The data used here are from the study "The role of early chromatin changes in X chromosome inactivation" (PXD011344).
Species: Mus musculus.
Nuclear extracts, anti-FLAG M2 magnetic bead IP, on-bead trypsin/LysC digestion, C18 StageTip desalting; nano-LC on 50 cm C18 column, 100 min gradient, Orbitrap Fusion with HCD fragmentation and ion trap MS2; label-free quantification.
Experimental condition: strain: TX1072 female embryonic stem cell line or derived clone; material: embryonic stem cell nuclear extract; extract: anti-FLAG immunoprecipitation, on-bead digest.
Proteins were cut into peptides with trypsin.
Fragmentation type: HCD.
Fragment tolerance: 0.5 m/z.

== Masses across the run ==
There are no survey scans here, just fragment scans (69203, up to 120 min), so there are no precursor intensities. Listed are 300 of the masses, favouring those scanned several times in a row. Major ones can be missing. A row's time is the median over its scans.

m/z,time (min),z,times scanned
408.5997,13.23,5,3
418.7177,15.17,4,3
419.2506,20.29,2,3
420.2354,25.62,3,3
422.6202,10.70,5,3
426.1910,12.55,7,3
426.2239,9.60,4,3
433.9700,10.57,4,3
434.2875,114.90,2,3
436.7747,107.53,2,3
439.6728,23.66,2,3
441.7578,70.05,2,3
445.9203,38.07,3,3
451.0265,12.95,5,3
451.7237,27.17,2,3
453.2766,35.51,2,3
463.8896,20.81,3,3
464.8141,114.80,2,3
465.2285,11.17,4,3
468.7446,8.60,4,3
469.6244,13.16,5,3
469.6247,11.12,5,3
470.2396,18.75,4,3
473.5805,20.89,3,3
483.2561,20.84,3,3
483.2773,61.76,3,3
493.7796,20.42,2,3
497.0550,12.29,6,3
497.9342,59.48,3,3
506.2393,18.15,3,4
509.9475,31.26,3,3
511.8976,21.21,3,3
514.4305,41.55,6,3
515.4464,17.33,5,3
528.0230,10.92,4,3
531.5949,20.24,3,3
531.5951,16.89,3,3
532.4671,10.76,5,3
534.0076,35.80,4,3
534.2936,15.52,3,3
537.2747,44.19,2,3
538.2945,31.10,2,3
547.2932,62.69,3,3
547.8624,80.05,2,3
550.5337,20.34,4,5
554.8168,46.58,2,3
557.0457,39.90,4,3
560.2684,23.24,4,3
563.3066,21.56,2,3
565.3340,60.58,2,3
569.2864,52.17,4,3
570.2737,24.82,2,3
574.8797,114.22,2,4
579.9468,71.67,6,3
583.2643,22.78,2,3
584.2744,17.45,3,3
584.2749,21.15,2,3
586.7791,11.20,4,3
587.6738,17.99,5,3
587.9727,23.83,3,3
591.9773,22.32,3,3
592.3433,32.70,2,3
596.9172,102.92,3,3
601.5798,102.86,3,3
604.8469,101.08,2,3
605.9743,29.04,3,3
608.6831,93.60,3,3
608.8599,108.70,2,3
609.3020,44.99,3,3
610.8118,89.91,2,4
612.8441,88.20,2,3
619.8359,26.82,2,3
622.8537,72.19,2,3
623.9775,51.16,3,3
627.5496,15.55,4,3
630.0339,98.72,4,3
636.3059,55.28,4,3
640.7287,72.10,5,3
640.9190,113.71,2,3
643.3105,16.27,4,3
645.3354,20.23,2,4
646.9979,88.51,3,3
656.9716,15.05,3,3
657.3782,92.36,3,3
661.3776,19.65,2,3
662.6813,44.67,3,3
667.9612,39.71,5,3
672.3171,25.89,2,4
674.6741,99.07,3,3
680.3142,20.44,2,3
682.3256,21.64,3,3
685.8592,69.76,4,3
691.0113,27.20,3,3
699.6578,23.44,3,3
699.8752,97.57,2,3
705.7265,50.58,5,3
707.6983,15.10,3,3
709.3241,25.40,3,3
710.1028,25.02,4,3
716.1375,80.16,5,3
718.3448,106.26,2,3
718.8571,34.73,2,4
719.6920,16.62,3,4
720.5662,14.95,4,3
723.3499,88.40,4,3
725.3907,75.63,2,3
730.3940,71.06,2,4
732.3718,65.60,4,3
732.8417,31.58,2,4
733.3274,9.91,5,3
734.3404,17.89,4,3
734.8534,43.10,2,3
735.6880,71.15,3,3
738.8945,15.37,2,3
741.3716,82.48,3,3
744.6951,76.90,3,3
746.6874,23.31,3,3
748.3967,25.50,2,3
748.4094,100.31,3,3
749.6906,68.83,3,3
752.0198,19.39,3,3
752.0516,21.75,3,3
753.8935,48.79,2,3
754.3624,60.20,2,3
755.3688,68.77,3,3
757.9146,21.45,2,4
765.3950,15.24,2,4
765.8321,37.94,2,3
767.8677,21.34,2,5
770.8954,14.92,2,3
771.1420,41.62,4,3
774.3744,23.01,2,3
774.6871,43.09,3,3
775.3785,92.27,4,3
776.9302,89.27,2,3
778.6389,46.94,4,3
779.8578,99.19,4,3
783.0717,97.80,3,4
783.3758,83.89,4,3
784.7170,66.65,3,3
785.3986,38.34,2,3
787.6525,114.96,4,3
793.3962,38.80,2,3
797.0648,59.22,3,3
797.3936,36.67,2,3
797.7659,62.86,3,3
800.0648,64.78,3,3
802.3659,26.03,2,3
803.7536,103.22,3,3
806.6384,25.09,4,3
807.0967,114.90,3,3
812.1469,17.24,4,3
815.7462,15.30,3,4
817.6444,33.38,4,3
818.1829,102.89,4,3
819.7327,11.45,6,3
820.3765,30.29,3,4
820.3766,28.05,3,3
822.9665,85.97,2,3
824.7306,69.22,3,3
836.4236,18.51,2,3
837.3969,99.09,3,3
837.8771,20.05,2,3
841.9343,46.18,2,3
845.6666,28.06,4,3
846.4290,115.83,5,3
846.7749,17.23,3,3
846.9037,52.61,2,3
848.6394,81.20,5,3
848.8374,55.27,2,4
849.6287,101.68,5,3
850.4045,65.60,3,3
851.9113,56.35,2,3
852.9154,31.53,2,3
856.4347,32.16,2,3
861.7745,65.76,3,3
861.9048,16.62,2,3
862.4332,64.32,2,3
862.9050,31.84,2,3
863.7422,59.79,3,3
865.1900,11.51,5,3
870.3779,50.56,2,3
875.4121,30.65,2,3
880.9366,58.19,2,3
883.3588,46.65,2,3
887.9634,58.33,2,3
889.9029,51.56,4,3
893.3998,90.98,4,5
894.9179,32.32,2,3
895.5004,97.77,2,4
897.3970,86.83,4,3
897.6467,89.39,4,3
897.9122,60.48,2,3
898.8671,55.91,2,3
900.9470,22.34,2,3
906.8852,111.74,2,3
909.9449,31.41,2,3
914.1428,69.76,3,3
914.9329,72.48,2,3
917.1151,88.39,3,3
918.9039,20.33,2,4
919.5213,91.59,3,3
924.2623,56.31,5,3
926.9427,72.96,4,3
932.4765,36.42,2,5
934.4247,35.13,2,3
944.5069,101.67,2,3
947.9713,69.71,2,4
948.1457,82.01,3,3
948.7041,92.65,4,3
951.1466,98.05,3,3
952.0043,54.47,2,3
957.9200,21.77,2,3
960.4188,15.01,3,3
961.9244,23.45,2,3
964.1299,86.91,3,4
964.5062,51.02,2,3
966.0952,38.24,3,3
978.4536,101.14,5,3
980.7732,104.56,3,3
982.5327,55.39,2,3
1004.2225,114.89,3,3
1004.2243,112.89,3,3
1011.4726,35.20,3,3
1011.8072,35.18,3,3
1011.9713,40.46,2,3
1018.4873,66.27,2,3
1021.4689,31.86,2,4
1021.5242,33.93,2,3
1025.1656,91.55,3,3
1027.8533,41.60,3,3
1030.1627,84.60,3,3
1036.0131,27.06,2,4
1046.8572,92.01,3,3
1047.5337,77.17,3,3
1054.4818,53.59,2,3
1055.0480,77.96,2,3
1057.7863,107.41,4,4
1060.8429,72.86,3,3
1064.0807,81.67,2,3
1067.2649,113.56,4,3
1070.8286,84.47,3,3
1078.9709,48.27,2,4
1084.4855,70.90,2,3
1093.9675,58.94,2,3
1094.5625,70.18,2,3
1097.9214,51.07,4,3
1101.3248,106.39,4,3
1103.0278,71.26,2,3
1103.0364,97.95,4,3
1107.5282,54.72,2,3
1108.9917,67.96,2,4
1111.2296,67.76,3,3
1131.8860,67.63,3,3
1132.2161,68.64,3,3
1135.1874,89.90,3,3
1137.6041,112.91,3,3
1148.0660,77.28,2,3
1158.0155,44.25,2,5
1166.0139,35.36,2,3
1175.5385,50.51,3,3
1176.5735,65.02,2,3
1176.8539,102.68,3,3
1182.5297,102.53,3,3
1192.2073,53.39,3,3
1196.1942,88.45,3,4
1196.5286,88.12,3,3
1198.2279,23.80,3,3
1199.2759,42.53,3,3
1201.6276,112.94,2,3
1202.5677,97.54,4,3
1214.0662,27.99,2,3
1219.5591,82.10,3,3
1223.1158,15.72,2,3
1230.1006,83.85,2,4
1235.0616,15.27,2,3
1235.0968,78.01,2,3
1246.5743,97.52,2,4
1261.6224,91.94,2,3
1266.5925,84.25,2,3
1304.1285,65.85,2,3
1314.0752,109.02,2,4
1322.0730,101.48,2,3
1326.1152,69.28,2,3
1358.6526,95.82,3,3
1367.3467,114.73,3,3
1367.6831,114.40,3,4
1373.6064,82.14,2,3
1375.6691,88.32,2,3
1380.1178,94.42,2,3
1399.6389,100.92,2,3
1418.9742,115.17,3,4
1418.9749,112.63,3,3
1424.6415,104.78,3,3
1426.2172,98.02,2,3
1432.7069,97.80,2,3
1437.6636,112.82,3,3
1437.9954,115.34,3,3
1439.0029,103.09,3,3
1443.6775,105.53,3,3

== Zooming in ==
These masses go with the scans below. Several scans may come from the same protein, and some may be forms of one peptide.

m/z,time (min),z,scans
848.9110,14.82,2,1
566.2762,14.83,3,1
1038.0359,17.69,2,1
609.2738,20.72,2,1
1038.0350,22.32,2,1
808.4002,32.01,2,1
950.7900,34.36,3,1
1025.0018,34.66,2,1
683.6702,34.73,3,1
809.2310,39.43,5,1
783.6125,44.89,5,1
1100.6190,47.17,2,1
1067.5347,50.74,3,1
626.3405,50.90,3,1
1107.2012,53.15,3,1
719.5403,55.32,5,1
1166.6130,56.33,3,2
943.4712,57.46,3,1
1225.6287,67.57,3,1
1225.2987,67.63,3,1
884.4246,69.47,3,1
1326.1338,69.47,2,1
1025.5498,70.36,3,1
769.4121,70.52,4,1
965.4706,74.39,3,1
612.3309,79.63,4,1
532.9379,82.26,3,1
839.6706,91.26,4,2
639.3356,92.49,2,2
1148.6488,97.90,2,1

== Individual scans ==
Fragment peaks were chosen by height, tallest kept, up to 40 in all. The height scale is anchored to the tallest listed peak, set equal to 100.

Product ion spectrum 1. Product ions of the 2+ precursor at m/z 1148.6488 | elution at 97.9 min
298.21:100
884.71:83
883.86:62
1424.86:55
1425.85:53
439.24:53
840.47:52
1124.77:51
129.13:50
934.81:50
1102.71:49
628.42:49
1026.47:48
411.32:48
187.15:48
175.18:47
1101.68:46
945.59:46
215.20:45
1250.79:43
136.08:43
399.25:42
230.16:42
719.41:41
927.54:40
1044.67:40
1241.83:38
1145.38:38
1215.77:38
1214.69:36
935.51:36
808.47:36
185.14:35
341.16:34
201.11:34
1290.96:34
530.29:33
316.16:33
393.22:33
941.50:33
Identified fragments: {"y1 +R": 175.18, "y6": 719.41, "y8 +LL": 945.59, "y9 +V": 1044.67, "y10 +G": 1101.68, "y11 +I": 1214.69, "y13 +PI": 1424.86, "y18^2+": 934.81, "b2 +IT": 215.20, "b3 +T": 316.16, "b5 +IT": 530.29, "b3-H2O": 298.21, "b4-H2O": 411.32, "a2": 187.15, "y13 isotope": 1425.85}
Proposed peptides: {"ITTITPGSTPIIGVLLSTQNNR": "99%"}
Source protein: E3 ubiquitin-protein ligase RNF169 (Rnf169, E9Q7F2)

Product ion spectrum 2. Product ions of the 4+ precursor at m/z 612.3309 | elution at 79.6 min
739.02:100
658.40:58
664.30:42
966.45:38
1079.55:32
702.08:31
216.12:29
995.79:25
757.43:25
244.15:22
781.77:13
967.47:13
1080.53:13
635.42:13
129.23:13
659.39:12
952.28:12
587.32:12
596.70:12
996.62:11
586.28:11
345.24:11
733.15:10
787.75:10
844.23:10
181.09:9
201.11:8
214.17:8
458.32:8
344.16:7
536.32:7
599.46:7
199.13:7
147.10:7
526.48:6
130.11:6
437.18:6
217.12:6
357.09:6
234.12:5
Identified fragments: {"y1 +K": 147.10, "y2 +S": 234.12, "y17^2+": 952.28, "y17^3+": 635.42, "y18^2+ +S": 995.79, "y18^3+": 664.30, "y19^3+ +L": 702.08, "b2 +SQ": 216.12, "b3 +Q": 344.16, "y1-H2O": 129.23, "b2-NH3": 199.13, "y14^2+ or b14^2+": 787.75, "y15^2+ or b15^2+": 844.23}
Proposed peptides: {"SQQLSSELDKLSQELEKVGLSK": "90%"}
Source protein: Protein Daple (Ccdc88c, Q6VGS5)

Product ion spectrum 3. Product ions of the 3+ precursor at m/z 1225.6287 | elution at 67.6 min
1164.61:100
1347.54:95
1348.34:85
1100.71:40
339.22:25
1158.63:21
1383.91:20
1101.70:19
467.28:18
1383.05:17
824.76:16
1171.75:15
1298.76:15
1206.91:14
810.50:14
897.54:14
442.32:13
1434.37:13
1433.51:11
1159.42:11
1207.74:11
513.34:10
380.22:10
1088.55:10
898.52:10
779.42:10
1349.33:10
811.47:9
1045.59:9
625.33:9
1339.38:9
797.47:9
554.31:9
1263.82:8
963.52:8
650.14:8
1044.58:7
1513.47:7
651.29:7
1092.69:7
Identified fragments: {"y4": 442.32, "y5 +A": 513.34, "y8 +PTV": 810.50, "y9 +S": 897.54, "y10 +F": 1044.58, "y21^2+": 1092.69, "y23^2+ +TG": 1171.75, "y24^2+ +A": 1206.91, "y25^2+ +L": 1263.82, "y27^2+ +PA": 1347.54, "y28^2+ +A": 1383.05, "b10-H2O": 963.52, "y35^3+ or y11-NH3": 1164.61, "b29^2+ or y29^2+": 1433.51, "y8 isotope": 811.47, "y9 isotope": 898.52}
Proposed peptides: {"LAPLQQSATAPALATGCSSGSNPQIQ[Deamidated]HFSPTVAPAVR": "30%", "LAPLQQSATAPALATGCSSGSNPQ[Deamidated]IQHFSPTVAPAVR": "30%", "LAPLQQSATAPALATGCSSGSN[Deamidated]PQIQHFSPTVAPAVR": "20%", "anything else": "20%"}
The peaks do not settle the modification site.
Source protein: Protein Daple (Ccdc88c, Q6VGS5), if the peptide is right

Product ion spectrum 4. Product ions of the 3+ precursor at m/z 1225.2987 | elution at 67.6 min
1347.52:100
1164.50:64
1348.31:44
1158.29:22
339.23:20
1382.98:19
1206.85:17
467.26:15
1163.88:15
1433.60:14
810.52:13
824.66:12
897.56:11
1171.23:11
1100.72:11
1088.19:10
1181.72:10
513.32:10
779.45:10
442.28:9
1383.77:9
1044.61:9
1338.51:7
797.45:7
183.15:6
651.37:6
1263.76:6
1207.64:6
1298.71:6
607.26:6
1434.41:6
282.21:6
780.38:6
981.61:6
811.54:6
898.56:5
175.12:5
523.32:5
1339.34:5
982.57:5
Identified fragments: {"y1 +R": 175.12, "y4 +PAV": 442.28, "y5 +A": 513.32, "y8 +PTV": 810.52, "y9 +S": 897.56, "y10 +F": 1044.61, "y11 +H": 1181.72, "y15^2+": 824.66, "y23^2+": 1171.23, "y24^2+ +A": 1206.85, "y26^2+ +AL": 1298.71, "y27^2+ +P": 1347.52, "y28^2+ +A": 1382.98, "y29^2+ +T": 1433.60, "b3 +LAP": 282.21, "b5 +LQ": 523.32, "b6 +Q": 651.37, "b10": 981.61, "y33-H2O^3+ or y33-NH3^3+": 1088.19, "y35-H2O^3+ or y35-NH3^3+": 1158.29, "y8 isotope": 811.54, "y9 isotope": 898.56}
Proposed peptides: {"LAPLQQSATAPALATGCSSGSNPQIQHFSPTVAPAVR": "99%"}
Source protein: Protein Daple (Ccdc88c, Q6VGS5)

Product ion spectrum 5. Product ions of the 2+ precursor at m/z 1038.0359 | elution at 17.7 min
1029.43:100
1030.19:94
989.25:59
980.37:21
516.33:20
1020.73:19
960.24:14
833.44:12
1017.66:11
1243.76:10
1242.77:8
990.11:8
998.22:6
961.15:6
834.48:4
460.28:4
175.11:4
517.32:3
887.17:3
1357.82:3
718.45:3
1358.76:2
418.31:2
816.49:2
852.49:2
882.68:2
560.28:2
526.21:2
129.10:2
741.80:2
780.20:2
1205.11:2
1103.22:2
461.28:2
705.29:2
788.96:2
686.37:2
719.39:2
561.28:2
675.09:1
Identified fragments: {"y1 +R": 175.11, "y4 +LNN": 516.33, "y11": 1242.77, "y12 +D": 1357.82, "b3 +FRR": 460.28, "b5 +EE": 718.45, "b6 +D": 833.44, "b6-NH3": 816.49, "p-H2O^2+": 1029.43, "y4 isotope": 517.32, "b5 isotope": 719.39, "b6 isotope": 834.48, "y12 isotope": 1358.76}
Proposed peptides: {"FRREEDAEKAVIDLNNR": "90%"}
Source protein: Splicing factor U2AF 35 kDa subunit (U2af1, Q9D883)

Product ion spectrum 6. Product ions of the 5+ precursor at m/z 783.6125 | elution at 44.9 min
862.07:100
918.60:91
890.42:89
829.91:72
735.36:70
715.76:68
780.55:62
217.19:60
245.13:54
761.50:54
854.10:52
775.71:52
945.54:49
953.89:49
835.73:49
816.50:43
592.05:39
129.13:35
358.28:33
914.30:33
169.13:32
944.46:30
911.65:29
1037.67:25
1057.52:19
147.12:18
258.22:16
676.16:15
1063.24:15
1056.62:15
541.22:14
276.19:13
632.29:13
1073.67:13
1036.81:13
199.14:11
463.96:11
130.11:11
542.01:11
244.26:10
Identified fragments: {"y1 +K": 147.12, "y2 +E": 276.19, "y5 +ELN": 632.29, "y7 +LA": 816.50, "y8 +Q": 944.46, "y9^2+ +H": 541.22, "y10^2+ +T": 592.05, "y19^2+": 1073.67, "y26^3+": 953.89, "y29^3+ +DVN": 1063.24, "b2 +LM": 245.13, "b3 +L": 358.28, "b9": 1056.62, "b25^3+": 911.65, "b26^3+ +T": 945.54, "y1-H2O": 129.13, "y2-H2O": 258.22, "a2": 217.19}
Proposed peptides: {"LMLLEKDVNPGAKEETPGQRPVVTETHQLAELNEK": "90%"}
Source protein: Serine/arginine repetitive matrix protein 2 (Srrm2, Q8BTI8)

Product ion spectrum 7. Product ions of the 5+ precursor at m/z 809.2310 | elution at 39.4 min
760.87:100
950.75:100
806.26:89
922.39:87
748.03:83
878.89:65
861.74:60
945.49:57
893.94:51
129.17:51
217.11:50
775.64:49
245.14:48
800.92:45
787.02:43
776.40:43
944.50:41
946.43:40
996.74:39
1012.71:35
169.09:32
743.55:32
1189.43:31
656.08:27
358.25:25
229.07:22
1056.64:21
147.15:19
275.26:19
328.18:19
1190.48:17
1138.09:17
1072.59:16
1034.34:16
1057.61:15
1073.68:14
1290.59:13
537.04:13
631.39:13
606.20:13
Relative to scan 6, this peptide measures about 128.09 Da heavier. Shared peaks include scan 6's b2, b3, b9, b26^3+ and y1. Moved by the same mass, divided by the ion's charge: scan 6's y7 to 944.50 (y8 here), y8 to 1072.59 (y9 here), y10^2+ to 656.08 (y11^2+ here).
Identified fragments: {"y1 +K": 147.15, "y2 +K": 275.26, "y5 +LNE": 631.39, "y8 +LAE": 944.50, "y9 +Q": 1072.59, "y9^2+": 537.04, "y11^2+ +TH": 656.08, "y23^3+": 878.89, "y28^3+": 1034.34, "b2 +LM": 245.14, "b3 +L": 358.25, "b9": 1056.64, "b11^2+ +PG": 606.20, "b26^3+": 945.49, "y1-H2O": 129.17, "a2": 217.11, "y20^2+ or b31^3+": 1138.09, "b9 isotope": 1057.61, "y9 isotope": 1073.68}
Proposed peptides: {"LMLLEKDVNPGAKEETPGQRPVVTETHQLAELNEKK": "90%"}
Source protein: Serine/arginine repetitive matrix protein 2 (Srrm2, Q8BTI8)

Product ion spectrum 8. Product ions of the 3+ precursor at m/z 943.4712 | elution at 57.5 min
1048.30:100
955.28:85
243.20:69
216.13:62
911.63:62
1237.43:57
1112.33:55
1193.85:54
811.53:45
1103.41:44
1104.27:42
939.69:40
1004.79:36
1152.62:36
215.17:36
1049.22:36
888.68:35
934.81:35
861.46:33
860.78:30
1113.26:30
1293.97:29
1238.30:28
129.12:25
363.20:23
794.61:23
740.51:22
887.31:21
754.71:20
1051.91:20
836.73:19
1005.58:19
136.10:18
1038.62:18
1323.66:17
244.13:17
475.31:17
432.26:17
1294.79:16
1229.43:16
Identified fragments: {"y8": 888.68, "y13^2+": 754.71, "y14^2+ +N": 811.53, "y16^2+ +AE": 911.63, "y17^2+ +S": 955.28, "y18^2+ +V": 1004.79, "y19^2+ +S": 1048.30, "y20^2+ +Q": 1112.33, "y21^2+ +Y": 1193.85, "y22^2+ +S": 1237.43, "y23^2+ +L": 1293.97, "b2 +LE": 243.20, "y1-H2O": 129.12, "a2": 215.17, "immonium Y": 136.10}
Proposed peptides: {"LELSYQSVSAENLQLQHSLESSTHK": "90%"}
Source protein: Protein Daple (Ccdc88c, Q6VGS5)

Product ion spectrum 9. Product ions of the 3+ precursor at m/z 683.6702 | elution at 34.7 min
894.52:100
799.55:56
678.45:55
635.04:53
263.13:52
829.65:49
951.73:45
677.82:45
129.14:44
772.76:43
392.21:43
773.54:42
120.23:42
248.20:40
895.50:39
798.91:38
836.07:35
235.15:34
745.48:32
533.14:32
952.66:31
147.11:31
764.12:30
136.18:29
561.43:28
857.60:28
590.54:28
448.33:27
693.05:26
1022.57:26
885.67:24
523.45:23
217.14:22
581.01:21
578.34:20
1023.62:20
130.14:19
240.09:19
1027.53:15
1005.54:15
Identified fragments: {"y1 +K": 147.11, "y2 +T": 248.20, "y4 +SL": 448.33, "y5 +I": 561.43, "y8 +SMD": 894.52, "y9 +Q": 1022.57, "y13^2+": 772.76, "y14^2+ +L": 829.65, "y16^2+ +DE": 951.73, "b2 +FD": 263.13, "b3 +E": 392.21, "b8": 1027.53, "b9^2+ +Q": 578.34, "y1-H2O": 129.14, "y9-NH3": 1005.54, "b14-H2O^2+": 836.07, "a2": 235.15, "b16^3+ or y16^3+": 635.04, "p-H2O^3+": 677.82, "immonium F": 120.23, "y8 isotope": 895.50, "y9 isotope": 1023.62}
Proposed peptides: {"FDELKEQHQSMDISLTK": "99%"}
Source protein: Protein Daple (Ccdc88c, Q6VGS5)

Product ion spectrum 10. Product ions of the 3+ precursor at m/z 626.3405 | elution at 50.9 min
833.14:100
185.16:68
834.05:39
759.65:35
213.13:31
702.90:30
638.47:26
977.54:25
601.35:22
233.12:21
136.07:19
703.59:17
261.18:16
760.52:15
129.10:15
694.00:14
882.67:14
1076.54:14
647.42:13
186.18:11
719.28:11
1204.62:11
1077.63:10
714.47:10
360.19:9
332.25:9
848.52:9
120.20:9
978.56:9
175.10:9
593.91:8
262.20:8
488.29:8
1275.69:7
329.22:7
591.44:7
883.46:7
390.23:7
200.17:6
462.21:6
Identified fragments: {"y1 +R": 175.10, "y4 +SLS": 462.21, "y5 +E": 591.44, "y6 +K": 719.28, "y7 +E": 848.52, "y8 +E": 977.54, "y9 +V": 1076.54, "y10 +Q": 1204.62, "y11 +A": 1275.69, "y11^2+": 638.47, "y12^2+ +E": 702.90, "y13^2+ +L": 759.65, "y14^2+ +F": 833.14, "y15^2+ +V": 882.67, "b2 +IV": 213.13, "b3 +F": 360.19, "y10-H2O^2+": 593.91, "y12-H2O^2+": 694.00, "a2": 185.16, "a3": 332.25, "immonium F": 120.20, "y8 isotope": 978.56, "y9 isotope": 1077.63}
Proposed peptides: {"IVFLEAQVEEKESLSR": "99%"}
Source protein: Protein Daple (Ccdc88c, Q6VGS5)

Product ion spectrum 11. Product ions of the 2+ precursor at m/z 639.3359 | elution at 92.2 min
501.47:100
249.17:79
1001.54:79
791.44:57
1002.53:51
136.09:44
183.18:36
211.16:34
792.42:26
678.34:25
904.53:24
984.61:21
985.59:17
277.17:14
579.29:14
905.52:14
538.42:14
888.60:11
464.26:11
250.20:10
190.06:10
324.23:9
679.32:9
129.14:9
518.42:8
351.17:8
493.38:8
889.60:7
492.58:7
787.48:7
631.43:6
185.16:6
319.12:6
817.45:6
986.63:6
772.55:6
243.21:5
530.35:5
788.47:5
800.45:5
Identified fragments: no ion series assigned
Proposed peptides: unknown

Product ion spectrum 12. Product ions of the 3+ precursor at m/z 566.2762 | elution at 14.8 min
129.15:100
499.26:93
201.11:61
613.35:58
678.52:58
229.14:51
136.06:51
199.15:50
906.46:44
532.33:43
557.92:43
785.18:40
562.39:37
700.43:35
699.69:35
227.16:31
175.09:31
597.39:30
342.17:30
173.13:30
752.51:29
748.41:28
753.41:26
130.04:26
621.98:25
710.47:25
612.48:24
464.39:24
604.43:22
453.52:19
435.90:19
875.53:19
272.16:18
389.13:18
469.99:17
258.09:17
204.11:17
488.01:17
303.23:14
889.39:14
Identified fragments: {"y2 +GK": 204.11, "y4 +GK": 389.13, "y9^2+": 435.90, "y11^2+ +ED": 557.92, "y12^2+ +Q": 621.98, "y13^2+ +L": 678.52, "b2 +DL": 229.14, "b3 +L": 342.17, "b11^2+": 597.39, "y1-H2O": 129.15, "a2": 201.11}
Proposed peptides: {"DLLLQEDDGHGDGKGK": "99%"}
Source protein: Protein Daple (Ccdc88c, Q6VGS5)

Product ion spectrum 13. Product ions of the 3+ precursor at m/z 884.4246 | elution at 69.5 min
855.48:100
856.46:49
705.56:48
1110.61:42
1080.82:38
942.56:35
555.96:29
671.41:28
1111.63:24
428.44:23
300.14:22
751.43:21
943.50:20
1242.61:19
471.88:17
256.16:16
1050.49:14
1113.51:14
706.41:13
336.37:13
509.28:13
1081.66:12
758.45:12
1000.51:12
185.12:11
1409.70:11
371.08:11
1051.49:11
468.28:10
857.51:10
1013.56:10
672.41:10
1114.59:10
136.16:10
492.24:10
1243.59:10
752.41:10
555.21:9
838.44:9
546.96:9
Identified fragments: {"y6": 671.41, "y6^2+": 336.37, "y7 +S": 758.45, "y8 +P": 855.48, "y8^2+": 428.44, "y9 +S": 942.56, "y9^2+": 471.88, "y10 +A": 1013.56, "y11 +P": 1110.61, "y11^2+": 555.96, "y14 +PSD": 1409.70, "y14^2+": 705.56, "y20^2+": 1080.82, "b5": 492.24, "b9": 1000.51, "b10 +L": 1113.51, "b11 +E": 1242.61, "y8-NH3": 838.44, "y6 isotope": 672.41, "y8 isotope": 856.46, "y9 isotope": 943.50, "y11 isotope": 1111.63, "b10 isotope": 1114.59, "b11 isotope": 1243.59}
Proposed peptides: {"STTDSPPWQLEPSDPASPSPSQALR": "90%"}
Source protein: Protein Daple (Ccdc88c, Q6VGS5)

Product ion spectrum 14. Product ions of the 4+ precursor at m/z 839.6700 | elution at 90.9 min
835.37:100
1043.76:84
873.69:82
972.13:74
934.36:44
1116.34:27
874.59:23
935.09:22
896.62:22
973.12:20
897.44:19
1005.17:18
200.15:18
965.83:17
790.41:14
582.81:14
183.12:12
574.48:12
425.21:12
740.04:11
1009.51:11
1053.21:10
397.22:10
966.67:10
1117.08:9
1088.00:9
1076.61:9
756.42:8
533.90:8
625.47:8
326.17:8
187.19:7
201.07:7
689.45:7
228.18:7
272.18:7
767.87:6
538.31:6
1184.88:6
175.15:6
Identified fragments: {"y1 +R": 175.15, "y10^2+": 625.47, "y13^2+ +GLD": 767.87, "y15^2+ +PN[Deamidated]": 873.69, "y17^2+ +AL": 965.83, "y19^2+ +ED": 1088.00, "y20^2+ +G": 1116.34, "y21^2+ +H": 1184.88, "y21^3+": 790.41, "y25^3+": 934.36, "y26^3+ +L": 972.13, "y28^3+ +DV": 1043.76, "y29^3+ +V": 1076.61, "b2 +QV": 228.18, "y6-NH3": 756.42, "b3-NH3": 326.17, "b4-NH3": 425.21, "b5-NH3": 538.31, "a2": 200.15, "p-H2O^4+": 835.37}
Proposed peptides: {"QVDVLIDTCHGEDALPN[Deamidated]GLDVTFEVTELRR": "60%", "QVDVLIDTCHGEDALPNGLDVTFEVTELRR as its M+1 isotope": "25%", "anything else": "15%"}
Source protein: Sorting and assembly machinery component 50 homolog (Samm50, Q8BGH2)

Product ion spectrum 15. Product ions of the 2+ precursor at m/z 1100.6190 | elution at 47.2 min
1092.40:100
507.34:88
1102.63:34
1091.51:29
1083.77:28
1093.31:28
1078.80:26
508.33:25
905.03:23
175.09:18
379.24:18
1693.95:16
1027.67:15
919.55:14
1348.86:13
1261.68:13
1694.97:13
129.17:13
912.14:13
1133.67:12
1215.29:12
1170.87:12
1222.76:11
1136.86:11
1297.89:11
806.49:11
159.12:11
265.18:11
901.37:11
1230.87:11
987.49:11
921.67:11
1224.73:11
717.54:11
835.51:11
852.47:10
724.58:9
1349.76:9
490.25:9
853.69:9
Identified fragments: {"y1 +R": 175.09, "y6": 806.49, "y7 +L": 919.55, "y9 +TI": 1133.67, "y10 +Q": 1261.68, "y11 +S": 1348.86, "y14 +PTF": 1693.95, "b4": 507.34, "b7 +PTF": 852.47, "b4-NH3": 490.25, "b7-NH3": 835.51, "p-H2O^2+": 1091.51, "b4 isotope": 508.33, "y11 isotope": 1349.76, "y14 isotope": 1694.97}
Proposed peptides: {"LHNK[Methyl]PTFSQTILIQNIYR": "90%"}
Source protein: a variant or close relative of Splicing factor U2AF 35 kDa subunit (U2af1, Q9D883)

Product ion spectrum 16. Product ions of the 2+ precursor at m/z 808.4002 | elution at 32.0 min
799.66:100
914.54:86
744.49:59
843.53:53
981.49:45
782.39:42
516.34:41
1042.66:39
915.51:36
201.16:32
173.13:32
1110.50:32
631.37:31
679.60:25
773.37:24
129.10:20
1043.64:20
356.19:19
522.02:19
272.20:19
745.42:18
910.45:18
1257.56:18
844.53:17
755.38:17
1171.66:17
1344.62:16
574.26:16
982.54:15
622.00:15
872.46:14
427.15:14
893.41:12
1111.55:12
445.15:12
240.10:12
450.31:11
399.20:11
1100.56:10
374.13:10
Identified fragments: {"y4": 516.34, "y5 +D": 631.37, "y6 +I": 744.49, "y7 +V": 843.53, "y8 +A": 914.54, "y9 +K": 1042.66, "y9^2+": 522.02, "y10 +E": 1171.66, "y11^2+ +A": 622.00, "y12^2+ +D": 679.60, "b3 +EED": 374.13, "b4 +A": 445.15, "b5 +E": 574.26, "b7 +KA": 773.37, "b8 +V": 872.46, "b10 +ID": 1100.56, "y2-NH3": 272.20, "b3-H2O": 356.19, "b4-H2O": 427.15, "b7-H2O": 755.38, "p-H2O^2+": 799.66, "y6 isotope": 745.42, "y7 isotope": 844.53, "y8 isotope": 915.51, "y9 isotope": 1043.64}
Proposed peptides: {"EEDAEKAVIDLNNR": "99%"}
Source protein: Splicing factor U2AF 35 kDa subunit (U2af1, Q9D883)

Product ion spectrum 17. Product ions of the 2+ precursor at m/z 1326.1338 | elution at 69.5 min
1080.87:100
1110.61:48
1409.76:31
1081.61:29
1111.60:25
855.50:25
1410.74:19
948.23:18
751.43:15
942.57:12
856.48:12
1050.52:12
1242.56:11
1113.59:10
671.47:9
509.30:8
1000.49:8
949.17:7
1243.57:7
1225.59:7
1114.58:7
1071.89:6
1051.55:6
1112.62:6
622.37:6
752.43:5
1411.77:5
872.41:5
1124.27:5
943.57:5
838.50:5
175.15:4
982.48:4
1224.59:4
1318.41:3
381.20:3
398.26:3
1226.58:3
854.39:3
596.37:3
The same neutral mass as scan 13, at another charge and at about the same time. Recurring here: scan 13's b10, b11, y6, y8, y9, y11, y14 and y20^2+.
Identified fragments: {"y1 +R": 175.15, "y6": 671.47, "y8 +PS": 855.50, "y9 +S": 942.57, "y11 +PA": 1110.61, "y14 +PSD": 1409.76, "y20^2+": 1080.87, "y21^2+ +S": 1124.27, "b8": 872.41, "b9 +Q": 1000.49, "b10 +L": 1113.59, "b11 +E": 1242.56, "y8-NH3": 838.50, "b8-H2O": 854.39, "b9-H2O": 982.48, "b11-H2O": 1224.59, "y8 isotope": 856.48, "y9 isotope": 943.57, "y11 isotope": 1111.60, "b10 isotope": 1114.58, "b11 isotope": 1243.57, "y14 isotope": 1410.74}
Proposed peptides: {"STTDSPPWQLEPSDPASPSPSQALR": "99%"}
Source protein: Protein Daple (Ccdc88c, Q6VGS5)

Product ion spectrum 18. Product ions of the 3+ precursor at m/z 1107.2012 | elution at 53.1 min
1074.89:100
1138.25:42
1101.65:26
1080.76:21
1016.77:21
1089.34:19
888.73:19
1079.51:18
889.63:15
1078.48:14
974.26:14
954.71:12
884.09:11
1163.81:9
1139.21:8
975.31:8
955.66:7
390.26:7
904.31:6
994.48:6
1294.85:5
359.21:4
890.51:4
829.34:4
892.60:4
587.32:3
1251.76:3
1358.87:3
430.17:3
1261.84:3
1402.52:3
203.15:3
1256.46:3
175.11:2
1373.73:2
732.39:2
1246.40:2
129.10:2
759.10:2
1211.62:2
Identified fragments: {"y1 +R": 175.11, "y3 +QS": 390.26, "y9": 994.48, "y15^2+": 884.09, "y20^2+": 1138.25, "y23^2+ +SLL": 1294.85, "y24^2+ +Q": 1358.87, "y25^2+ +S": 1402.52, "b3 +MVQ": 359.21, "b4 +A": 430.17, "b7 +SSQ": 732.39, "b21^2+": 1163.81, "y16-H3PO4^2+": 892.60, "y19-H2O^2+": 1080.76, "b6-NH3": 587.32, "a2": 203.15, "b19-H3PO4^2+ or b29-H3PO4^3+": 1016.77, "y20-H3PO4^2+ or y19^2+": 1089.34, "p-H3PO4^3+": 1074.89, "p-H2O^3+": 1101.65}
Proposed peptides: {"MVQASSQSLLPPAQDRPRS[Phospho]PVPSAFSDQSR": "90%"}
Source protein: Serine/arginine repetitive matrix protein 2 (Srrm2, Q8BTI8)

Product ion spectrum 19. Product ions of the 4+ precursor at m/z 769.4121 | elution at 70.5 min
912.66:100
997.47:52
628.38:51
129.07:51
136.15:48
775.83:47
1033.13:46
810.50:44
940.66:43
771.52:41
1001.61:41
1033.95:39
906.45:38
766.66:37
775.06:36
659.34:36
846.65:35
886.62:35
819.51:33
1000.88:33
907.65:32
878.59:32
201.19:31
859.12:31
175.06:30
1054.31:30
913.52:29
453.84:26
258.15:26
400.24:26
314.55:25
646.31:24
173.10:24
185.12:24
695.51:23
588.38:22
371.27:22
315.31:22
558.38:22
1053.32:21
Identified fragments: {"y1 +R": 175.06, "y3 +PQ": 400.24, "y5 +GT": 558.38, "y6 +T": 659.34, "y8 +VQ": 886.62, "b2 +SP": 185.12, "b9": 906.45, "b9^2+": 453.84, "b14^2+": 646.31}
Proposed peptides: {"SPGVQPQLVLGGSAQPASLGTATAVQTGTPQR": "60%", "anything else": "40%"}
Source protein: TATA-box binding protein associated factor 4 (Taf4, E9QAP7), if the peptide is right

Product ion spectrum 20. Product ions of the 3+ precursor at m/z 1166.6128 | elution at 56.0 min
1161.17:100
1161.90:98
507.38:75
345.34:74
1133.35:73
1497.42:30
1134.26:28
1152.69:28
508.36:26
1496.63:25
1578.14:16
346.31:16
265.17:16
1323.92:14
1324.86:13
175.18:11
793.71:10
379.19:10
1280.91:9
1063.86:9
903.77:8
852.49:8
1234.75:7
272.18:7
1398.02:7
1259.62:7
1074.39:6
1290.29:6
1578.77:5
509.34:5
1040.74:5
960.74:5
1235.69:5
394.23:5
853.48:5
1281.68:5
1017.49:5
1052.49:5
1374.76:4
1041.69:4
Identified fragments: {"y1 +R": 175.18, "y3 +GL": 345.34, "y12": 1259.62, "y17^2+": 960.74, "y24^2+": 1323.92, "y27^2+ +PTF": 1496.63, "b4": 507.38, "b7 +PTF": 852.49, "b14": 1578.77, "b16^2+ or y16^2+": 903.77, "b4 isotope": 508.36, "b7 isotope": 853.48}
Proposed peptides: {"LHNK[Methyl]PTFSQTIALLNIYRNPQNSSQSADGLR": "90%"}
Source protein: Splicing factor U2AF 35 kDa subunit (U2af1, Q9D883)

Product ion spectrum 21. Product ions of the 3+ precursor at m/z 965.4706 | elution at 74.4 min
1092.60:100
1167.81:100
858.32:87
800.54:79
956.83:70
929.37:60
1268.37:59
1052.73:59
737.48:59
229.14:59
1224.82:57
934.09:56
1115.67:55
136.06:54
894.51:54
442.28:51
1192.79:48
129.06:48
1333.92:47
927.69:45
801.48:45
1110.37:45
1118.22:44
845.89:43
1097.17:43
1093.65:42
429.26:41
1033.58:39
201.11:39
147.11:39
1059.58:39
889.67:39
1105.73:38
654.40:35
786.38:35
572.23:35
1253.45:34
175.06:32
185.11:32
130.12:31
Identified fragments: {"y1 +K": 147.11, "y7": 800.54, "y8 +E": 929.37, "y9 +Y": 1092.60, "y14^2+": 858.32, "y17^2+ +FQN": 1052.73, "y18^2+ +D": 1110.37, "y19^2+ +D": 1167.81, "y23^3+": 927.69, "b2 +ID": 229.14, "b11^2+": 654.40, "b13^2+ +YT": 786.38, "b21^2+": 1268.37, "y1-H2O": 129.06, "a2": 201.11, "b21^3+ or y21^3+": 845.89, "immonium Y": 136.06, "y7 isotope": 801.48, "y9 isotope": 1093.65}
Proposed peptides: {"IDMSLDDFQNKYTMVYEPDKTLVK as its M+1 isotope": "80%", "anything else": "20%"}
Source protein: BCLAF1 and THRAP3 family member 3 (Bclaf3, A2AG58), if the peptide is right

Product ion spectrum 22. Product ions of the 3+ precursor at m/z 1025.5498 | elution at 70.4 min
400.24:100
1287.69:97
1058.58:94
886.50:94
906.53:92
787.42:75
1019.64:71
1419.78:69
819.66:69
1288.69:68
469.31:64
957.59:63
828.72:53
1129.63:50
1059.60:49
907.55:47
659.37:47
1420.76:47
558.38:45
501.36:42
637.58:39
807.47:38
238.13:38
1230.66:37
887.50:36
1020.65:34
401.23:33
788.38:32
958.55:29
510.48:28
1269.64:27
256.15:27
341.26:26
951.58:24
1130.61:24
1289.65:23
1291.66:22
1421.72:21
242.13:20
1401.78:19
Identified fragments: {"y3 +PQR": 400.24, "y4 +T": 501.36, "y5 +G": 558.38, "y6 +T": 659.37, "y7 +Q": 787.42, "y8 +V": 886.50, "y9 +A": 957.59, "y10 +T": 1058.58, "y11 +A": 1129.63, "y12 +T": 1230.66, "y13 +G": 1287.69, "y17^2+": 828.72, "b3 +SPG": 242.13, "b4 +V": 341.26, "b5 +Q": 469.31, "b8 +PQL": 807.47, "b9 +V": 906.53, "b10 +L": 1019.64, "b10^2+": 510.48, "b14": 1291.66, "b15 +Q": 1419.78, "y13-H2O": 1269.64, "b15-H2O": 1401.78, "y3 isotope": 401.23, "y7 isotope": 788.38, "y8 isotope": 887.50, "b9 isotope": 907.55, "y9 isotope": 958.55, "b10 isotope": 1020.65, "y11 isotope": 1130.61, "y13 isotope": 1288.69, "b15 isotope": 1420.76}
Proposed peptides: {"SPGVQPQLVLGGSAQPASLGTATAVQTGTPQR": "99%"}
Source protein: TATA-box binding protein associated factor 4 (Taf4, E9QAP7)

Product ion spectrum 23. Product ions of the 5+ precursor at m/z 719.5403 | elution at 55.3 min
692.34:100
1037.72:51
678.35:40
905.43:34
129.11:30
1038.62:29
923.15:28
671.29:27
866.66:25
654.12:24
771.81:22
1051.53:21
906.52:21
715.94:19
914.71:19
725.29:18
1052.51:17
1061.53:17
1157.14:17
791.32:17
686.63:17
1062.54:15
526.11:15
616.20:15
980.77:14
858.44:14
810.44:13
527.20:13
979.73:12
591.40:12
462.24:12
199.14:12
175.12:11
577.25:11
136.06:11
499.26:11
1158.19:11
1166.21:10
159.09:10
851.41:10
Identified fragments: {"y1 +R": 175.12, "y4 +ESA": 462.24, "y5 +E": 591.40, "y6 +S": 678.35, "y7 +L": 791.32, "y8 +N": 905.43, "y10 +GV": 1061.53, "b20^3+": 725.29, "b22^2+ +AS": 1166.21, "b22-H2O^2+": 1157.14, "b19^3+ or b6-H2O": 692.34, "b16^2+ or y17-H2O^2+": 866.66, "b17^2+ or y18-H2O^2+": 923.15, "b19^2+ or y30^3+": 1037.72, "p-H2O^5+": 715.94, "y8 isotope": 906.52}
Proposed peptides: {"NKLKEPGGGSFRDDDDINDVASMAGVNLSEESAR": "90%"}
Source protein: TATA-box binding protein associated factor 4 (Taf4, E9QAP7)

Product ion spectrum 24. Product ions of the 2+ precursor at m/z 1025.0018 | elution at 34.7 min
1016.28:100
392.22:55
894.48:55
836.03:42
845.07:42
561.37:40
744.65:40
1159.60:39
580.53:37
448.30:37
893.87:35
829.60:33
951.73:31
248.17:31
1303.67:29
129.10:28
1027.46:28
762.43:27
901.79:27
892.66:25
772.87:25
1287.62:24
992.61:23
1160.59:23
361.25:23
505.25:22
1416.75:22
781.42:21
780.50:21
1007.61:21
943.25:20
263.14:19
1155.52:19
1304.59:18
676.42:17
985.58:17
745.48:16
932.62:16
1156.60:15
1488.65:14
The same neutral mass as scan 9, in a different charge state and at about the same time. Recurring here: that scan's b8, y2, y4, y5, y8, y13^2+, y14^2+ and y16^2+.
Identified fragments: {"y2 +TK": 248.17, "y3 +L": 361.25, "y4 +S": 448.30, "y5 +I": 561.37, "y6 +D": 676.42, "y8 +SM": 894.48, "y10 +HQ": 1159.60, "y10^2+": 580.53, "y11 +Q": 1287.62, "y12 +E": 1416.75, "y13^2+ +K": 772.87, "y14^2+ +L": 829.60, "y15^2+ +E": 893.87, "y16^2+ +D": 951.73, "b2 +FD": 263.14, "b3 +E": 392.22, "b4 +L": 505.25, "b6 +KE": 762.43, "b8 +QH": 1027.46, "b9 +Q": 1155.52, "b12 +SMD": 1488.65, "b14^2+ +IS": 845.07, "y1-H2O": 129.10, "p-H2O^2+": 1016.28, "b9 isotope": 1156.60, "y10 isotope": 1160.59}
Proposed peptides: {"FDELKEQHQSMDISLTK": "99%"}
Source protein: Protein Daple (Ccdc88c, Q6VGS5)

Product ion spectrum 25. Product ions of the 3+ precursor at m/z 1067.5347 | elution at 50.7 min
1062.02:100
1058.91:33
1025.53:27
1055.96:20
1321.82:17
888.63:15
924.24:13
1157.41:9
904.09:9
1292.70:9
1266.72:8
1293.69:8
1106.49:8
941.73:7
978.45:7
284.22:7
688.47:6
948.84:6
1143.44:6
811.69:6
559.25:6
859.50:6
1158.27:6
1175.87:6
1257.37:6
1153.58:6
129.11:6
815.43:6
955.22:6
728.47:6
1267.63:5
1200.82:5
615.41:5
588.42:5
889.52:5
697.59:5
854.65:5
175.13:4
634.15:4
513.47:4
Against scan 8, this peptide measures about 372.19 Da heavier. Shared peaks include scan 8's y8, y14^2+ and y17^2+. Moved by the same mass: scan 8's b2 to 615.41 (b5 here).
Identified fragments: {"y2 +HK": 284.22, "y5 +SST": 559.25, "y6 +E": 688.47, "y8 +SL": 888.63, "y9 +H": 1025.53, "y9^2+": 513.47, "y10 +Q": 1153.58, "y11 +L": 1266.72, "y11^2+": 634.15, "y14^2+ +NLQ": 811.69, "y17^2+ +SAE": 955.22, "b5": 615.41, "b6 +L": 728.47, "b7 +S": 815.43, "b8 +Y": 978.45, "b9 +Q": 1106.49, "b11 +SV": 1292.70, "b16^2+": 904.09, "b20^2+": 1157.41, "b21^2+ +S": 1200.82, "b22^2+ +L": 1257.37, "b23^2+ +E": 1321.82, "y1-H2O": 129.11, "p-H2O^3+": 1062.02, "y8 isotope": 889.52, "y11 isotope": 1267.63}
Proposed peptides: {"SERLELSYQSVSAENLQLQHSLESSTHK": "99%"}
Source protein: Protein Daple (Ccdc88c, Q6VGS5)

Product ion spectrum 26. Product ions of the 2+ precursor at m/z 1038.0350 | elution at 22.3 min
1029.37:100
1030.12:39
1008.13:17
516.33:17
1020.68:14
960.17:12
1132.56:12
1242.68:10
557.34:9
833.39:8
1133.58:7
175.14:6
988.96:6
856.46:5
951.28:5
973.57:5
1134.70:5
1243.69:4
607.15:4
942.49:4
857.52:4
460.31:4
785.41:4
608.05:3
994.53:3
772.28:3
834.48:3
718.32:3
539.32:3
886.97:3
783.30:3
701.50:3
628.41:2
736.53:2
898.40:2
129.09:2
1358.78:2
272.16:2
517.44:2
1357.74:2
Same precursor as scan 5, but 5 min later. The peaks in common include scan 5's b3, b5, b6, y1, y4, y11 and y12.
Identified fragments: {"y1 +R": 175.14, "y4 +LNN": 516.33, "y11": 1242.68, "y12 +D": 1357.74, "b3 +FRR": 460.31, "b5 +EE": 718.32, "b6 +D": 833.39, "y2-NH3": 272.16, "b5-NH3": 701.50, "p-H2O^2+": 1029.37, "y4 isotope": 517.44, "b6 isotope": 834.48, "y11 isotope": 1243.69}
Proposed peptides: {"FRREEDAEKAVIDLNNR": "90%"}
Source protein: Splicing factor U2AF 35 kDa subunit (U2af1, Q9D883)

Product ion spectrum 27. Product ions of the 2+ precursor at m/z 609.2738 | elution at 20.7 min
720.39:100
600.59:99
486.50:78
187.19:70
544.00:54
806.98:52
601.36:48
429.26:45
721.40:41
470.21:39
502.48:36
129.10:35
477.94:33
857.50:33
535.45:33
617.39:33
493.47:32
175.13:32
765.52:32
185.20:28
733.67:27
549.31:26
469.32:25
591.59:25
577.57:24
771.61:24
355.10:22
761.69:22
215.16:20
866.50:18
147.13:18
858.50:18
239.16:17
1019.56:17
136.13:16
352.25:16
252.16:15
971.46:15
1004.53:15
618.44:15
Identified fragments: {"y1 +R": 175.13, "y5": 617.39, "y6 +C": 720.39, "y7 +H": 857.50, "y7^2+": 429.26, "y8 +N": 971.46, "y8^2+": 486.50, "y9^2+ +D": 544.00, "p-H2O^2+": 600.59, "y5 isotope": 618.44, "y6 isotope": 721.40, "y7 isotope": 858.50}
Proposed peptides: {"MDNHCELLSR": "99%"}
Source protein: Protein Daple (Ccdc88c, Q6VGS5)

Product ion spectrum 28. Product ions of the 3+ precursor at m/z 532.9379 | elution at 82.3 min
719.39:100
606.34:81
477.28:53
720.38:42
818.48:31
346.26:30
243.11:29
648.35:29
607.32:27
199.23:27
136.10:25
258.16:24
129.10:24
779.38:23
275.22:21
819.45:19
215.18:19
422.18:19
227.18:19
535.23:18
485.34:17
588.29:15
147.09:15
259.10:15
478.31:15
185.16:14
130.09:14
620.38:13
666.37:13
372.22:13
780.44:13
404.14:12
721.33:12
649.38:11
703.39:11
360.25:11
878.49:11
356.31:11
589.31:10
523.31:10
Identified fragments: {"y1 +K": 147.09, "y2 +Q": 275.22, "y3 +A": 346.26, "y4 +M": 477.28, "y5 +E": 606.34, "y6 +L": 719.39, "y6^2+": 360.25, "y7 +V": 818.48, "b2 +LL": 227.18, "b3 +E": 356.31, "b4 +E": 485.34, "b5 +Y": 648.35, "b6 +M": 779.38, "b7 +V": 878.49, "y1-H2O": 129.10, "y2-NH3": 258.16, "y5-H2O": 588.29, "a2": 199.23, "a5": 620.38, "immonium Y": 136.10, "y4 isotope": 478.31, "y5 isotope": 607.32, "b5 isotope": 649.38, "y6 isotope": 720.38, "b6 isotope": 780.44, "y7 isotope": 819.45}
Proposed peptides: {"LLEEYMVLEMAQK": "99%"}
Source protein: Protein Daple (Ccdc88c, Q6VGS5)

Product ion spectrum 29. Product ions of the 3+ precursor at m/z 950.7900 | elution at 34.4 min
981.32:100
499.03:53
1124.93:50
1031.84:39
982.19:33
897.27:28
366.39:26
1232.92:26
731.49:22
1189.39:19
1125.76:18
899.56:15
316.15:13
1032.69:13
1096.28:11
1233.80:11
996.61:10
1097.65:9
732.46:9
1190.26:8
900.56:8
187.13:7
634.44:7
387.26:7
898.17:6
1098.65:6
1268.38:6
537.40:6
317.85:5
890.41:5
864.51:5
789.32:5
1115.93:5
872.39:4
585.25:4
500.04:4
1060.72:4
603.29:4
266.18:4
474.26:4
Identified fragments: {"y5": 537.40, "y6 +P": 634.44, "y6^2+": 317.85, "y7 +P": 731.49, "y7^2+": 366.39, "y9 +PA": 899.56, "y10 +P": 996.61, "y10^2+": 499.03, "y11 +T": 1097.65, "y17^2+": 897.27, "y19^2+ +PA": 981.32, "y20^2+ +T": 1031.84, "y21^2+ +E": 1096.28, "y22^2+ +G": 1124.93, "y23^2+ +E": 1189.39, "y24^2+ +S": 1232.92, "y25^2+ +A": 1268.38, "b2 +AD": 187.13, "b3 +E": 316.15, "b4 +A": 387.26, "b5 +S": 474.26, "b6 +E": 603.29, "b8 +GE": 789.32, "b9 +T": 890.41, "b21^2+": 1060.72, "b6-H2O": 585.25, "b9-H2O": 872.39, "y7 isotope": 732.46, "y9 isotope": 900.56, "y11 isotope": 1098.65}
Proposed peptides: {"ADEASEGETPAPTRPEDTPPAPPPPPAR": "99%"}
Source protein: F-box only protein 46 (Fbxo46, Q8BG80)

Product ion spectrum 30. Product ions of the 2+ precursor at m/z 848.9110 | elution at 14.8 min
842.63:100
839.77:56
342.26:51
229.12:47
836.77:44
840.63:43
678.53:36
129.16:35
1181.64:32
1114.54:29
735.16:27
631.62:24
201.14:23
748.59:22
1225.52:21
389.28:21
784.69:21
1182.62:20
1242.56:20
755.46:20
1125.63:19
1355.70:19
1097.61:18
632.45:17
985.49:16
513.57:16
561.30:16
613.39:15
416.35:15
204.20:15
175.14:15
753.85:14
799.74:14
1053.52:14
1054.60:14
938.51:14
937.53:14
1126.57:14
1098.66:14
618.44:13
The same neutral mass as scan 12, in a different charge state and at about the same time. The peaks in common include that scan's b2, b3, y2, y4 and y13^2+.
Identified fragments: {"y2 +GK": 204.20, "y4 +GK": 389.28, "y6 +GD": 561.30, "y8 +GH": 755.46, "y10 +DD": 985.49, "y11 +E": 1114.54, "y12 +Q": 1242.56, "y13 +L": 1355.70, "y13^2+": 678.53, "y14^2+ +L": 735.16, "b2 +DL": 229.12, "b3 +L": 342.26, "y1-H2O": 129.16, "y12-NH3": 1225.52, "a2": 201.14, "p-H2O^2+": 839.77}
Proposed peptides: {"DLLLQEDDGHGDGKGK": "99%"}
Source protein: Protein Daple (Ccdc88c, Q6VGS5)

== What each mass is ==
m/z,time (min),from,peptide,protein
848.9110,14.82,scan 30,DLLLQEDDGHGDGKGK,Ccdc88c
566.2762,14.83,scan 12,DLLLQEDDGHGDGKGK,Ccdc88c
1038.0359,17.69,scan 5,FRREEDAEKAVIDLNNR,U2af1
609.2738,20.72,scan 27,MDNHCELLSR,Ccdc88c
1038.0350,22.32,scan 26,FRREEDAEKAVIDLNNR,U2af1
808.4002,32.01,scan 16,EEDAEKAVIDLNNR,U2af1
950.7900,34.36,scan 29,ADEASEGETPAPTRPEDTPPAPPPPPAR,Fbxo46
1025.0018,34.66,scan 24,FDELKEQHQSMDISLTK,Ccdc88c
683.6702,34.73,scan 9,FDELKEQHQSMDISLTK,Ccdc88c
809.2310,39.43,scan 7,LMLLEKDVNPGAKEETPGQRPVVTETHQLAELNEKK,Srrm2
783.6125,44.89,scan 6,LMLLEKDVNPGAKEETPGQRPVVTETHQLAELNEK,Srrm2
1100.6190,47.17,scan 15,LHNK[Methyl]PTFSQTILIQNIYR,a variant or close relative of U2af1
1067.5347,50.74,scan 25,SERLELSYQSVSAENLQLQHSLESSTHK,Ccdc88c
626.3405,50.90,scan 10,IVFLEAQVEEKESLSR,Ccdc88c
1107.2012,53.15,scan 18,MVQASSQSLLPPAQDRPRS[Phospho]PVPSAFSDQSR,Srrm2
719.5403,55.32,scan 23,NKLKEPGGGSFRDDDDINDVASMAGVNLSEESAR,Taf4
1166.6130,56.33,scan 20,LHNK[Methyl]PTFSQTIALLNIYRNPQNSSQSADGLR,U2af1
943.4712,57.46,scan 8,LELSYQSVSAENLQLQHSLESSTHK,Ccdc88c
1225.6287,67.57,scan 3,LAPLQQSATAPALATGCSSGSNPQIQ[Deamidated]HFSPTVAPAVR (only a guess),"Ccdc88c, if the peptide is right"
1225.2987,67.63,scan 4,LAPLQQSATAPALATGCSSGSNPQIQHFSPTVAPAVR,Ccdc88c
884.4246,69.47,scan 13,STTDSPPWQLEPSDPASPSPSQALR,Ccdc88c
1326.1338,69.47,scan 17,STTDSPPWQLEPSDPASPSPSQALR,Ccdc88c
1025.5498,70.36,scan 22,SPGVQPQLVLGGSAQPASLGTATAVQTGTPQR,Taf4
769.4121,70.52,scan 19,SPGVQPQLVLGGSAQPASLGTATAVQTGTPQR (uncertain),"Taf4, if the peptide is right"
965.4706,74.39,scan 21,IDMSLDDFQNKYTMVYEPDKTLVK as its M+1 isotope (uncertain),"Bclaf3, if the peptide is right"
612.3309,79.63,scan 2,SQQLSSELDKLSQELEKVGLSK,Ccdc88c
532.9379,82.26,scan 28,LLEEYMVLEMAQK,Ccdc88c
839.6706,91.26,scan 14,QVDVLIDTCHGEDALPN[Deamidated]GLDVTFEVTELRR (modification uncertain),Samm50
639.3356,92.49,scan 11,unlabelled,-
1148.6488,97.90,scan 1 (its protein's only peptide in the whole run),ITTITPGSTPIIGVLLSTQNNR,Rnf169 (rests on one peptide)

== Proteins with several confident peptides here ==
- Scans 2, 4, 8, 9, 10, 12, 13, 17, 24, 25, 27, 28 and 30: 10 peptides of Protein Daple (Ccdc88c, Q6VGS5). These scans cover residues 411-423, 751-778, 918-955, 971-986, 1291-1317, 1419-1443 and 1883-1919 of its 2009 residues. Scan 3 may belong here too.
- Scans 5, 15, 16, 20 and 26: 4 peptides of Splicing factor U2AF 35 kDa subunit (U2af1, Q9D883) or of its close relatives.
- Scans 6, 7 and 18: 3 peptides of Serine/arginine repetitive matrix protein 2 (Srrm2, Q8BTI8). These scans cover residues 96-131 and 2386-2415 of its 2703 residues.
- Scans 22 and 23: 2 peptides of TATA-box binding protein associated factor 4 (Taf4, E9QAP7). These scans cover residues 501-532 and 775-808 of its 1042 residues. Scan 19 may belong here too.